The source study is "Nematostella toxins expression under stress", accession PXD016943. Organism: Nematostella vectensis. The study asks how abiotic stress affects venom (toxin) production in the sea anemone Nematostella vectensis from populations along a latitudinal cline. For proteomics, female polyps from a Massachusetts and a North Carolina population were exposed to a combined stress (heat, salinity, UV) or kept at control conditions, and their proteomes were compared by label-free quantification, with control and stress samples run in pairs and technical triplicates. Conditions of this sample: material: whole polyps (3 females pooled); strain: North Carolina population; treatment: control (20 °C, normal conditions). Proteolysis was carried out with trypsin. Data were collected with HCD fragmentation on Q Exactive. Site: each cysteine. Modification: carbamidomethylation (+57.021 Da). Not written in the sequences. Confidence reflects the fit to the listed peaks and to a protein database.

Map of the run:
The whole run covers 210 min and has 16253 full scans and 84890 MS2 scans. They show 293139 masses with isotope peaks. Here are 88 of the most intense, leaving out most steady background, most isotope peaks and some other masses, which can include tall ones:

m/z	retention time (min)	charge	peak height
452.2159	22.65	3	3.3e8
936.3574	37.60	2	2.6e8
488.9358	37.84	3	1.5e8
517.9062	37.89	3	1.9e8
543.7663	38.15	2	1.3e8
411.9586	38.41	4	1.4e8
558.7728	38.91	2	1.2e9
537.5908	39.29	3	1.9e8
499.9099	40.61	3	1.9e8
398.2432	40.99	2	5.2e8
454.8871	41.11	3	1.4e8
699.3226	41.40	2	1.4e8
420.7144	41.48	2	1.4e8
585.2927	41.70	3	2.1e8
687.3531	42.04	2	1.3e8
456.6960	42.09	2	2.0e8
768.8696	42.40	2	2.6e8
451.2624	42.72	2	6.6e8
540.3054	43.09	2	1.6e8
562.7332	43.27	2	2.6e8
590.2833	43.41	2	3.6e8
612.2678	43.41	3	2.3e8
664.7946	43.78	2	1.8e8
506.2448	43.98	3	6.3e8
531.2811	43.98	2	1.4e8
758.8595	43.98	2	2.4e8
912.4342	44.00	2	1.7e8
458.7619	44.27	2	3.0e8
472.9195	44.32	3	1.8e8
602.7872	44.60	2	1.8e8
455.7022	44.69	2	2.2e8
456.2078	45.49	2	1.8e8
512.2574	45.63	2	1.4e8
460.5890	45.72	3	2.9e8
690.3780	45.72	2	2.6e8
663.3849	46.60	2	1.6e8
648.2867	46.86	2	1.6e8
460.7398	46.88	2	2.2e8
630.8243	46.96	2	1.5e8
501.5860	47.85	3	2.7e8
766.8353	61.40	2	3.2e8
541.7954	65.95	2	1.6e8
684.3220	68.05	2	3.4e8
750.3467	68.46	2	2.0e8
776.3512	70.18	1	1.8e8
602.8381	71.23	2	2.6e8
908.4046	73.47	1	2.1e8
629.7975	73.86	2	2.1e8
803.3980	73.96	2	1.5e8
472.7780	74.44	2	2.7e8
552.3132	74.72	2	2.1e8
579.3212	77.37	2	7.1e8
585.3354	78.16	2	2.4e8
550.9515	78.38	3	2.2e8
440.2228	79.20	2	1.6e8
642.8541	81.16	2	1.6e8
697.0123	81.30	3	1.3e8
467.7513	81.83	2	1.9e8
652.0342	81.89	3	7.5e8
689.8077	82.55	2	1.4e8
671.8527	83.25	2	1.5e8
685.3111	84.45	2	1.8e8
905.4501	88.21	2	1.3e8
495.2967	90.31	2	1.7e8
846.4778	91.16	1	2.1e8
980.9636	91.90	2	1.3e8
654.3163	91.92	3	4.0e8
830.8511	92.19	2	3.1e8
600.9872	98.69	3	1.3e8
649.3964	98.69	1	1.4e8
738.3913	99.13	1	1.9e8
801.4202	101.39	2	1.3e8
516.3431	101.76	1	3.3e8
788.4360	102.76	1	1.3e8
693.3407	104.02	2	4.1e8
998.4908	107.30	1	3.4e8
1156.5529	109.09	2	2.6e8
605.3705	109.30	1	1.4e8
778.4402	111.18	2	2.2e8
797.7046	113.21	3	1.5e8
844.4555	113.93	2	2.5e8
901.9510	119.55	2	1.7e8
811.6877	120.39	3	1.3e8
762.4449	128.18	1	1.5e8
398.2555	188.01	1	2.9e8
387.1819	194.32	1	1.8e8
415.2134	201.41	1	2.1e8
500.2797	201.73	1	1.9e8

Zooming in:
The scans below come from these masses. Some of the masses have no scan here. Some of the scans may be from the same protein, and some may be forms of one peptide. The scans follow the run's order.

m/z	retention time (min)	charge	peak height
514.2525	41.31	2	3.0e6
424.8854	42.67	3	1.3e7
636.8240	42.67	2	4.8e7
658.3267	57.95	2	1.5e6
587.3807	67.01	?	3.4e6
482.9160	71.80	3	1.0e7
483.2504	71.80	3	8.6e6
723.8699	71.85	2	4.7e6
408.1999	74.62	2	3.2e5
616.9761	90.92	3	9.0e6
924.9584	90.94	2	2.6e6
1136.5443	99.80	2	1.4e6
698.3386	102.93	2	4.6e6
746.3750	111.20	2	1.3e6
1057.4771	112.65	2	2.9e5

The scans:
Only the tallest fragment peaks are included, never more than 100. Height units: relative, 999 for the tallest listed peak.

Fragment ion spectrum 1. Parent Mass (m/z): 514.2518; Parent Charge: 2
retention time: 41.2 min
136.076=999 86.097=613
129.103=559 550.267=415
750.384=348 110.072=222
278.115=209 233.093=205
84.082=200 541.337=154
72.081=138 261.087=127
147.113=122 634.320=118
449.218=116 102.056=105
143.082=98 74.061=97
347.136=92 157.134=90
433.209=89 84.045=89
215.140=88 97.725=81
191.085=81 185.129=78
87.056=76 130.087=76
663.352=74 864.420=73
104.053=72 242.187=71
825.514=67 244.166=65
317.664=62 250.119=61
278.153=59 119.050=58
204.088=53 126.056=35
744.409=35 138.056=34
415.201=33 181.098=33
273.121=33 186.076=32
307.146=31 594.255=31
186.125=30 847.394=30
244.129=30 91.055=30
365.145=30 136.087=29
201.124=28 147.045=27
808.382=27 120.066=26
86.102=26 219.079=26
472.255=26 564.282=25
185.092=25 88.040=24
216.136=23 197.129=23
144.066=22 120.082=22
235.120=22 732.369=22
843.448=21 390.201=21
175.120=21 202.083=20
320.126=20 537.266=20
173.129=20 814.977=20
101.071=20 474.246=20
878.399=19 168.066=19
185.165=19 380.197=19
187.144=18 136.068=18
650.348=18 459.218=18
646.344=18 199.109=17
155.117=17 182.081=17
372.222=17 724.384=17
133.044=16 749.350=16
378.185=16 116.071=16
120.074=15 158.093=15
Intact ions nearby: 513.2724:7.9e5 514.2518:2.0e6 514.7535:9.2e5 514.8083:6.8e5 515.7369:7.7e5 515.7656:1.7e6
Ion assignments: 147.113 y1, 278.153 y2, 449.218 y4, 550.267 y5, 663.352 y6, 750.384 y7, 864.420 y8, 278.115 b2, 365.145 b3, 129.103 y1-H2O, 130.087 y1-NH3, 732.369 y7-H2O, 847.394 y8-NH3, 261.087 b2-NH3, 347.136 b3-H2O, 250.119 a2, 173.129 internal SI-CO, 187.144 internal IT-CO, 197.129 internal IT-H2O, 201.124 internal SI, 202.083 internal NS, 215.140 internal IT, 273.121 internal TGN, 74.061 imm(T), 84.082 imm(K-NH3), 86.097 imm(L/I), 87.056 imm(N), 104.053 imm(M), 136.076 imm(Y)
Call: YNSITGNMK
Reliability: near certain, 99%
Competing matches: -
Protein: ZP domain-containing protein (NEMVEDRAFT_v1g245496, A7SIJ9)

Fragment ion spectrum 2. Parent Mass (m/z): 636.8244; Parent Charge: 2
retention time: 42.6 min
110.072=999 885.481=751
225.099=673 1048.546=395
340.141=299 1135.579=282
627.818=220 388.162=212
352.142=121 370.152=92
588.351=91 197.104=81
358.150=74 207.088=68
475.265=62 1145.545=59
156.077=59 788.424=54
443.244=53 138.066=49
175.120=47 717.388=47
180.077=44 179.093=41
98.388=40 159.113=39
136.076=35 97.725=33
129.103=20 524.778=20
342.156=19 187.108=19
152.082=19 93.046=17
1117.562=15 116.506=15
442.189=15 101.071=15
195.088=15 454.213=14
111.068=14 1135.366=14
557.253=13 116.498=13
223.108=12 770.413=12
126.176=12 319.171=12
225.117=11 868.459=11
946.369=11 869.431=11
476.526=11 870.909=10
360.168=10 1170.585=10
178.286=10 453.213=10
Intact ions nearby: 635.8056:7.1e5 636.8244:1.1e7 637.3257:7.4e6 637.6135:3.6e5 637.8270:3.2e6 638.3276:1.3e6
Ion assignments: 175.120 y1, 319.171 y3, 475.265 y5, 588.351 y6, 717.388 y7, 788.424 y8, 885.481 y9, 443.244 y9²⁺, 1048.546 y10, 524.778 y10²⁺, 1135.579 y11, 225.099 b2, 388.162 b3, 770.413 y8-H2O, 868.459 y9-NH3, 1117.562 y11-H2O, 207.088 b2-H2O, 370.152 b3-H2O, 197.104 a2, 360.168 a3, 627.818 parent-H2O²⁺, 110.072 imm(H), 136.076 imm(Y)
Call: HSYPAEIGVGSR
Reliability: near certain, 99%
Competing matches: -
Protein: ZP domain-containing protein (NEMVEDRAFT_v1g245496, A7SIJ9)

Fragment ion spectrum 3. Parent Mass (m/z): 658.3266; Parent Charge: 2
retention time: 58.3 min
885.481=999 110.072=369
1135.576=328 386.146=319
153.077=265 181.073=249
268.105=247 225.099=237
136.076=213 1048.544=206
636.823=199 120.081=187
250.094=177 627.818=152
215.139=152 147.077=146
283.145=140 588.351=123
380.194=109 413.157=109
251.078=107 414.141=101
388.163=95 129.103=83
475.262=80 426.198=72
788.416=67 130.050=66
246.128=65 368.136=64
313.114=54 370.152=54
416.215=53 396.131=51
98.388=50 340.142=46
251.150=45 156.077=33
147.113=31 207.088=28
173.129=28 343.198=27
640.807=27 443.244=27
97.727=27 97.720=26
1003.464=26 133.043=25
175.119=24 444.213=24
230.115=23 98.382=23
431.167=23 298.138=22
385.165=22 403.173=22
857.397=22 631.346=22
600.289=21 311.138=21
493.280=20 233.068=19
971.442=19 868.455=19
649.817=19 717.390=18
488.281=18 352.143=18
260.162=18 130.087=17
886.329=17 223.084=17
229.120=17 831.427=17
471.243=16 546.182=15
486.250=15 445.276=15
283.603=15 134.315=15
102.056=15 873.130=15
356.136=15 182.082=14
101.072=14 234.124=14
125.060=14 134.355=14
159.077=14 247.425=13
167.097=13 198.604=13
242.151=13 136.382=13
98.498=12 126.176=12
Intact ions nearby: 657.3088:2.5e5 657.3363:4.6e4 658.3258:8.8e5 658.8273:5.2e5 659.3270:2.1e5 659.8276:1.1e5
Compared with scan 2, this peptide measures about 43.00 Da heavier. Recurring here: that scan's y1, y5, y6, y7, y9, y9²⁺, y10 and y11. Shifted by that mass: that scan's b2 to 268.105, b3 to 431.167.
Ion assignments: 175.119 y1, 475.262 y5, 588.351 y6, 717.390 y7, 885.481 y9, 443.244 y9²⁺, 1048.544 y10, 1135.576 y11, 181.073 b1, 268.105 b2, 431.167 b3, 868.455 y9-NH3, 250.094 b2-H2O, 413.157 b3-H2O, 153.077 a1, 403.173 a3, 649.817 parent-NH3²⁺, 298.138 internal PAE, 102.056 imm(E), 110.072 imm(H), 136.076 imm(Y)
Call: (carb)-HSYPAEIGVGSR
Reliability: very likely, 90%
Competing matches: -
Protein: ZP domain-containing protein (NEMVEDRAFT_v1g245496, A7SIJ9)

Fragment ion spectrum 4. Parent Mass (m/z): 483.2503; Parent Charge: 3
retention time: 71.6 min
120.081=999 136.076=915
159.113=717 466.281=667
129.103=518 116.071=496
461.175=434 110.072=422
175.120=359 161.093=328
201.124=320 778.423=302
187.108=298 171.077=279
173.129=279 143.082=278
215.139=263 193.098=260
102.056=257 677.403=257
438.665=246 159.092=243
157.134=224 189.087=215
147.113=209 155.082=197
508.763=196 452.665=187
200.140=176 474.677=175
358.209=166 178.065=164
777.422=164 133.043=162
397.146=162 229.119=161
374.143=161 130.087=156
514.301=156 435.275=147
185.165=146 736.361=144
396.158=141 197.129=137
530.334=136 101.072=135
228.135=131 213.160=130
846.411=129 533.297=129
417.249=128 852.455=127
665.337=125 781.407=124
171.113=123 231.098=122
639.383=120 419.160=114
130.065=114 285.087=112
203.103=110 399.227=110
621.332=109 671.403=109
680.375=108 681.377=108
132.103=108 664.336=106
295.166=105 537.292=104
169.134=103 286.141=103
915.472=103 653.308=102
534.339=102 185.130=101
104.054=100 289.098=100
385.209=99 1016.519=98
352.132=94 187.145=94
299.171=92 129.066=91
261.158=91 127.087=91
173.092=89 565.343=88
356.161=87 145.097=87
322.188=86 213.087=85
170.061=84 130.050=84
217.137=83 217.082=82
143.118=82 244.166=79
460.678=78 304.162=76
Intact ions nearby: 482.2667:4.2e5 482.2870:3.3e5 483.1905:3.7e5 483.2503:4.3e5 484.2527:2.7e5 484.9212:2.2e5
Ion assignments: 175.120 y1, 322.188 y2, 435.275 y3, 534.339 y4, 671.403 y5, 915.472 y7, 1016.519 y8, 508.763 y8²⁺, 189.087 b2, 171.077 b2-H2O, 161.093 a2, 102.056 imm(E), 110.072 imm(H), 120.081 imm(F)
Call: STEITDEHVIFR picked at isotope +1
Reliability: near certain, 98%
Competing matches: -
Protein: ZP domain-containing protein (NEMVEDRAFT_v1g245496, A7SIJ9)

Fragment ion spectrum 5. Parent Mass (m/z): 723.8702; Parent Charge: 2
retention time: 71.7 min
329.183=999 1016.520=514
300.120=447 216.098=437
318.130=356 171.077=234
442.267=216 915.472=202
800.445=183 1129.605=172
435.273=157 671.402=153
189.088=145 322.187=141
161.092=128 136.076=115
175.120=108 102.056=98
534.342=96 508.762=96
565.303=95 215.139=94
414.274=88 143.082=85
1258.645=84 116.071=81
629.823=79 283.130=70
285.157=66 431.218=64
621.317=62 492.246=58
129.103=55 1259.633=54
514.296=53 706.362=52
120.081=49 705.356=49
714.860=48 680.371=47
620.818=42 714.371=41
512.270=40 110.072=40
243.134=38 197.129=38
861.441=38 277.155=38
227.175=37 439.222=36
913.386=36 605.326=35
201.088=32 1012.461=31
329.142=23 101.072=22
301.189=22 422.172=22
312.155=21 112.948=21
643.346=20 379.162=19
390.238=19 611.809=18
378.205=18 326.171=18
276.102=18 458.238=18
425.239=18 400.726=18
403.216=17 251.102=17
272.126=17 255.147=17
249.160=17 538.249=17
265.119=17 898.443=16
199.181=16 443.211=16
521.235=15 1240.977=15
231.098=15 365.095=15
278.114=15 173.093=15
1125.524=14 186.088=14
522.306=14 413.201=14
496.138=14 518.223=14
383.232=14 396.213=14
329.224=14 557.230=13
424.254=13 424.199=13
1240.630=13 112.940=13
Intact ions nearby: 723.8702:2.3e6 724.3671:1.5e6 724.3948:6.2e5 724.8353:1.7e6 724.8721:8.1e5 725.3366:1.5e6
Ion assignments: 175.120 y1, 322.187 y2, 435.273 y3, 534.342 y4, 671.402 y5, 800.445 y6, 400.726 y6²⁺, 915.472 y7, 458.238 y7²⁺, 1016.520 y8, 508.762 y8²⁺, 1129.605 y9, 565.303 y9²⁺, 1258.645 y10, 629.823 y10²⁺, 189.088 b2, 318.130 b3, 431.218 b4, 913.386 b8, 1012.461 b9, 898.443 y7-NH3, 1240.630 y10-H2O, 620.818 y10-H2O²⁺, 621.317 y10-NH3²⁺, 171.077 b2-H2O, 300.120 b3-H2O, 413.201 b4-H2O, 161.092 a2, 714.860 parent-H2O²⁺, 197.129 internal IT-H2O, 215.139 internal IT, 231.098 internal TE, 243.134 internal EI, 102.056 imm(E), 110.072 imm(H), 120.081 imm(F)
Call: STEITDEHVIFR
Reliability: near certain, 99%
Competing matches: -
Protein: ZP domain-containing protein (NEMVEDRAFT_v1g245496, A7SIJ9)

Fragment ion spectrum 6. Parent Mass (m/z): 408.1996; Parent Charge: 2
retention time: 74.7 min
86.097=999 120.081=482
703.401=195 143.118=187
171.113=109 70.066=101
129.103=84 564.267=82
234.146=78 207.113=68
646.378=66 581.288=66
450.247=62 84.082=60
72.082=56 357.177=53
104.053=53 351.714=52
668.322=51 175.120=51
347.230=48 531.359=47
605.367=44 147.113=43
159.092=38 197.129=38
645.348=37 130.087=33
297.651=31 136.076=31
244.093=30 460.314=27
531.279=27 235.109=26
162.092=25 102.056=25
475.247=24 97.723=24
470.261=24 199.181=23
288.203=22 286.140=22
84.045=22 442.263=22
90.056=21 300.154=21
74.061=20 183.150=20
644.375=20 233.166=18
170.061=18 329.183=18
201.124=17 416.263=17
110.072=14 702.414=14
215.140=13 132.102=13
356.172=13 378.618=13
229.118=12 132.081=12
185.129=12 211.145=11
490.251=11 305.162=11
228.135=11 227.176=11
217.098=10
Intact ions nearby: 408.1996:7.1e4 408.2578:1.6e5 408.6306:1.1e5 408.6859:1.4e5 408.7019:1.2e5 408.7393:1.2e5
Ion assignments: 175.120 y1, 450.247 y4, 581.288 y5, 668.322 y6, 235.109 b2, 305.162 y2-NH3, 564.267 y5-NH3, 217.098 b2-H2O, 207.113 a2, 104.053 imm(M), 120.081 imm(F)
Call: FSMGAFR
Reliability: very likely, 90%
Competing matches: -
Protein: ZP domain-containing protein (NEMVEDRAFT_v1g245496, A7SIJ9)

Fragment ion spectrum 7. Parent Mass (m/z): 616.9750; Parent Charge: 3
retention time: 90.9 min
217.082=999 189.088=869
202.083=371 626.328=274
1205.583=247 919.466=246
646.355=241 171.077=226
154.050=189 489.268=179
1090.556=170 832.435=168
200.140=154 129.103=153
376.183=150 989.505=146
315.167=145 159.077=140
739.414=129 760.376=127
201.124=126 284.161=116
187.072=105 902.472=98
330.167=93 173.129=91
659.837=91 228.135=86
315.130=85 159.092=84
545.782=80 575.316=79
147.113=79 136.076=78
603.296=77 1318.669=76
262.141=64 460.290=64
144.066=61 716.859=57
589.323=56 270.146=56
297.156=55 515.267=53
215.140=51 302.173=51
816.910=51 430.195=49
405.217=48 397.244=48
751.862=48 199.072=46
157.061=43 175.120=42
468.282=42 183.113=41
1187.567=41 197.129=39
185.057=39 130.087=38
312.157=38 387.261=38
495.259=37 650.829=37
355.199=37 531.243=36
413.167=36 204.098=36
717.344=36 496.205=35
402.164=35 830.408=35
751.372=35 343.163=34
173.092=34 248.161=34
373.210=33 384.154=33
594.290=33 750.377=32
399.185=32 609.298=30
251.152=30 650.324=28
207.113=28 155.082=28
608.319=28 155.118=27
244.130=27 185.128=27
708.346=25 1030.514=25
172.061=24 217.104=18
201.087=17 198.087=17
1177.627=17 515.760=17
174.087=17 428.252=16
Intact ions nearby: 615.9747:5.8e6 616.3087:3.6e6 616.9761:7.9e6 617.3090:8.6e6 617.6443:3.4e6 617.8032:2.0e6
Ion assignments: 147.113 y1, 262.141 y2, 376.183 y3, 489.268 y4, 626.328 y5, 739.414 y6, 902.472 y7, 989.505 y8, 495.259 y8²⁺, 1090.556 y9, 545.782 y9²⁺, 1205.583 y10, 603.296 y10²⁺, 1318.669 y11, 659.837 y11²⁺, 716.859 y12²⁺, 760.376 y13²⁺, 816.910 y14²⁺, 217.082 b2, 330.167 b3, 531.243 b5, 129.103 y1-H2O, 130.087 y1-NH3, 244.130 y2-H2O, 608.319 y5-H2O, 609.298 y5-NH3, 1187.567 y10-H2O, 594.290 y10-H2O²⁺, 650.829 y11-H2O²⁺, 708.346 y12-NH3²⁺, 751.372 y13-H2O²⁺, 751.862 y13-NH3²⁺, 199.072 b2-H2O, 312.157 b3-H2O, 399.185 b4-H2O, 189.088 a2, 302.173 a3, 173.129 internal IS-CO, 174.087 internal SN-CO, 183.113 internal IS-H2O, 200.140 internal NL-CO, 201.124 internal IS, 202.083 internal SN, 228.135 internal NL, 251.152 internal LH, 297.156 internal ISN-H2O, 315.167 internal ISN, 343.163 internal NLD, 428.252 internal ISNL, 430.195 internal SNLD, 136.076 imm(Y)
Call: SEISNLDTSYLHLNDK
Reliability: near certain, 99%
Competing matches: -
Protein: ZP domain-containing protein (NEMVEDRAFT_v1g245496, A7SIJ9)

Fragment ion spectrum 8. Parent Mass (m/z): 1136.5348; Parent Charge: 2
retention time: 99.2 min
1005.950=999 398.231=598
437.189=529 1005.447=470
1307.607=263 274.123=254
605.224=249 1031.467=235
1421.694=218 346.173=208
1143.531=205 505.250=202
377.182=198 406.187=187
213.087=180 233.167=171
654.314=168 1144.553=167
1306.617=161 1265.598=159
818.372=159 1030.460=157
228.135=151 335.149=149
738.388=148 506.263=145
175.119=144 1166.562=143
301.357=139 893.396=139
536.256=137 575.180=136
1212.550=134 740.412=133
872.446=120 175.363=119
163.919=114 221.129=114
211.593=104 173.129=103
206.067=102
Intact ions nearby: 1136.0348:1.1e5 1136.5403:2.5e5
Ion assignments: 175.119 y1, 335.149 y2, 406.187 y3, 505.250 y4, 893.396 y7, 1030.460 y8, 1143.531 y9, 1306.617 y10, 1005.447 y16²⁺, 233.167 a2, 605.224 internal PDYND, 1005.950 y16²⁺ isotope, 1031.467 y8 isotope
Call: FLPDYNDVYLHCEVVACR picked at isotope +2
Reliability: near certain, 99%
Competing matches: -
Protein: ZP domain-containing protein (NEMVEDRAFT_v1g245496, A7SIJ9)

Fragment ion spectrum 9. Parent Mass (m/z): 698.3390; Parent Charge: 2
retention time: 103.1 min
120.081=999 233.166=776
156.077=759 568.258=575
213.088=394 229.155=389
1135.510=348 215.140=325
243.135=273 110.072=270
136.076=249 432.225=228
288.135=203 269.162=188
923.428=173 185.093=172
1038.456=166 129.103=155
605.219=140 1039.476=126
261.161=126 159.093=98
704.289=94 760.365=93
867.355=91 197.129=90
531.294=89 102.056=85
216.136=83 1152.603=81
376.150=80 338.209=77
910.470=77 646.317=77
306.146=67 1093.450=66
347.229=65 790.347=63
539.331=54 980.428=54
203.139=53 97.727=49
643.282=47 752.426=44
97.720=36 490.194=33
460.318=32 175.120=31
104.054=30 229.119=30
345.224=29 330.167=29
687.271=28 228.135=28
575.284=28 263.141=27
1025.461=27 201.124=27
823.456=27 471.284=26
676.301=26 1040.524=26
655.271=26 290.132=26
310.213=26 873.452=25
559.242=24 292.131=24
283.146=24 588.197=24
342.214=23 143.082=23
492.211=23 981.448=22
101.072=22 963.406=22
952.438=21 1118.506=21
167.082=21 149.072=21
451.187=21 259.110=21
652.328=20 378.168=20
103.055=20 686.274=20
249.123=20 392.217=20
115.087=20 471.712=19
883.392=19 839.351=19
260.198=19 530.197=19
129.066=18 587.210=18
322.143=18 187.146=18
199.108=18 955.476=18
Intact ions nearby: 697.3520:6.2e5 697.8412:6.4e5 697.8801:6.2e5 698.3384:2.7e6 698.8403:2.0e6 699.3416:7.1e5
Ion assignments: 156.077 y1, 269.162 y2, 432.225 y3, 531.294 y4, 646.317 y5, 760.365 y6, 923.428 y7, 1038.456 y8, 1135.510 y9, 568.258 y9²⁺, 261.161 b2, 233.166 a2, 185.093 internal PD-CO, 213.088 internal PD, 263.141 internal VY, 376.150 internal PDY, 378.168 internal DVY, 490.194 internal PDYN, 492.211 internal YNDV, 605.219 internal PDYND, 704.289 internal PDYNDV, 110.072 imm(H), 120.081 imm(F), 136.076 imm(Y)
Call: FLPDYNDVYLH
Reliability: near certain, 99%
Competing matches: -
Protein: ZP domain-containing protein (NEMVEDRAFT_v1g245496, A7SIJ9)

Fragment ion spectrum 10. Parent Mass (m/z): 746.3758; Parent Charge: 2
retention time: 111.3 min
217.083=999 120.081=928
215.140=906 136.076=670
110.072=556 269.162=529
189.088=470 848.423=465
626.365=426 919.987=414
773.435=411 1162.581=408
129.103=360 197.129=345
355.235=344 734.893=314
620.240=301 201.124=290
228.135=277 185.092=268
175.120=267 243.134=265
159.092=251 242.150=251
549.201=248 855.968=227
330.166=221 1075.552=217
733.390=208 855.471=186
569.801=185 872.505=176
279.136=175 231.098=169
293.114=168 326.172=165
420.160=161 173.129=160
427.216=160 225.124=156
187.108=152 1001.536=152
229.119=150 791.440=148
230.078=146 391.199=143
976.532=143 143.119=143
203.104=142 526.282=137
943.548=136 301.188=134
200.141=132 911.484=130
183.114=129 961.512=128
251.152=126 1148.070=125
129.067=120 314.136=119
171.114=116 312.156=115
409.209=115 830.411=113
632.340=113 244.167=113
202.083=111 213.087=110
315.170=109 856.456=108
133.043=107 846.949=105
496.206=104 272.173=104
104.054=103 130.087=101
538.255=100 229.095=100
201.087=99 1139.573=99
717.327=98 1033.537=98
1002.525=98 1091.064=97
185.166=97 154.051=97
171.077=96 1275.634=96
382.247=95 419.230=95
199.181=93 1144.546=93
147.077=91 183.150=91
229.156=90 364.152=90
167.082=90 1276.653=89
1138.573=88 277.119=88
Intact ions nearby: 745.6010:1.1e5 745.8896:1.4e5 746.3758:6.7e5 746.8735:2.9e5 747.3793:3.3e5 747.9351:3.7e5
Against scan 7, the neutral mass is about 357.17 Da lighter. Recurring here: scan 7's b2 and b3. Shifted by that mass: that scan's y5 to 269.162 (y2 here), y6 to 382.247 (y3 here), y8 to 632.340 (y5 here), y9 to 733.390 (y6 here), y10 to 848.423 (y7 here).
Ion assignments: 269.162 y2, 382.247 y3, 632.340 y5, 733.390 y6, 848.423 y7, 961.512 y8, 1075.552 y9, 1162.581 y10, 1275.634 y11, 217.083 b2, 330.166 b3, 251.152 y2-H2O, 830.411 y7-H2O, 1144.546 y10-H2O, 312.156 b3-H2O, 189.088 a2, 315.170 internal ISN, 110.072 imm(H), 136.076 imm(Y)
Call: SEISNLDTSYLHL
Reliability: near certain, 99%
Competing matches: -
Protein: ZP domain-containing protein (NEMVEDRAFT_v1g245496, A7SIJ9)

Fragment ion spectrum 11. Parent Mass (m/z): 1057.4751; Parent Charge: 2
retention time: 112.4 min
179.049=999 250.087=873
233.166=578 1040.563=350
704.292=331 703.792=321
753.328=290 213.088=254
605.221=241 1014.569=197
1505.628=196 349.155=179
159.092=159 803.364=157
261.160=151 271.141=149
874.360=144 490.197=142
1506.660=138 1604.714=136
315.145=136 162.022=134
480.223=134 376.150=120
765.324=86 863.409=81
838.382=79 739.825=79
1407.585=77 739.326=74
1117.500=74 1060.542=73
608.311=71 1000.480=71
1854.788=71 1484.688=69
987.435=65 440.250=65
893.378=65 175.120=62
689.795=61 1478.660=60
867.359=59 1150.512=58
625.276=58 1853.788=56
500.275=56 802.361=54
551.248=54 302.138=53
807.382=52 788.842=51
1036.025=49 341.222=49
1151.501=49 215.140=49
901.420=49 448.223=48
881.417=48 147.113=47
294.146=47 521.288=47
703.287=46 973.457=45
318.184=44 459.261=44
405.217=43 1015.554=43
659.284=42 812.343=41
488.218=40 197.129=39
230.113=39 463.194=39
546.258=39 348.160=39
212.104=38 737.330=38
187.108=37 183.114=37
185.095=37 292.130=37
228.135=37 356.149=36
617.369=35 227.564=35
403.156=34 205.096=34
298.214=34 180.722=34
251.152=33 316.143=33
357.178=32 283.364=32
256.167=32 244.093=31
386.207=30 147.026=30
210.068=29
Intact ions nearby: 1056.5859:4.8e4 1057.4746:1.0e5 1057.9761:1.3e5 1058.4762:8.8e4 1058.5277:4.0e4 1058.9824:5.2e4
Compared with scan 9, this peptide measures about 718.27 Da heavier. The peaks in common include scan 9's b2. Moved by the same mass: scan 9's y1 to 874.360 (y7 here), y2 to 987.435 (y8 here), y3 to 1150.512 (y9 here), y6 to 1478.660 (y12 here), y9 to 1853.788 (y15 here).
Ion assignments: 179.049 y1, 250.087 y2, 349.155 y3, 448.223 y4, 874.360 y7, 987.435 y8, 1150.512 y9, 1478.660 y12, 739.825 y12²⁺, 1853.788 y15, 261.160 b2, 233.166 a2, 376.150 internal PDY, 488.218 internal CEVV, 490.197 internal PDYN, 605.221 internal PDYND, 704.292 internal PDYNDV, 1854.788 y15 isotope
Call: FLPDYNDVYLHCEVVAC
Reliability: near certain, 99%
Competing matches: -
Protein: ZP domain-containing protein (NEMVEDRAFT_v1g245496, A7SIJ9)

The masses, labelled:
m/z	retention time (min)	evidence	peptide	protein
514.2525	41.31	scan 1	YNSITGNMK	ZP domain-containing protein (A7SIJ9)
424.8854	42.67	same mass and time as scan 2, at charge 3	HSYPAEIGVGSR	ZP domain-containing protein (A7SIJ9)
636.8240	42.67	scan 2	HSYPAEIGVGSR	ZP domain-containing protein (A7SIJ9)
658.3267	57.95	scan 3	(carb)-HSYPAEIGVGSR	ZP domain-containing protein (A7SIJ9)
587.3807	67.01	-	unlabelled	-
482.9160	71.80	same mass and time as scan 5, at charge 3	STEITDEHVIFR	ZP domain-containing protein (A7SIJ9)
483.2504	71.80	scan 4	STEITDEHVIFR picked at isotope +1	ZP domain-containing protein (A7SIJ9)
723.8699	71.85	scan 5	STEITDEHVIFR	ZP domain-containing protein (A7SIJ9)
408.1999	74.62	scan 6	FSMGAFR	ZP domain-containing protein (A7SIJ9)
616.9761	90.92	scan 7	SEISNLDTSYLHLNDK	ZP domain-containing protein (A7SIJ9)
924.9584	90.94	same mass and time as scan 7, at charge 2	SEISNLDTSYLHLNDK	ZP domain-containing protein (A7SIJ9)
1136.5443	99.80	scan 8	FLPDYNDVYLHCEVVACR picked at isotope +2	ZP domain-containing protein (A7SIJ9)
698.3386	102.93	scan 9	FLPDYNDVYLH	ZP domain-containing protein (A7SIJ9)
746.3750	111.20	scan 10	SEISNLDTSYLHL	ZP domain-containing protein (A7SIJ9)
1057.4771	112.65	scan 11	FLPDYNDVYLHCEVVAC	ZP domain-containing protein (A7SIJ9)

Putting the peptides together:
- Scans 1, 2, 3, 4, 5, 6, 7, 8, 9, 10 and 11: 9 peptides of ZP domain-containing protein (NEMVEDRAFT_v1g245496, A7SIJ9). These scans cover residues 59-74, 78-89, 111-119, 185-196 and 256-280 of its 385 residues.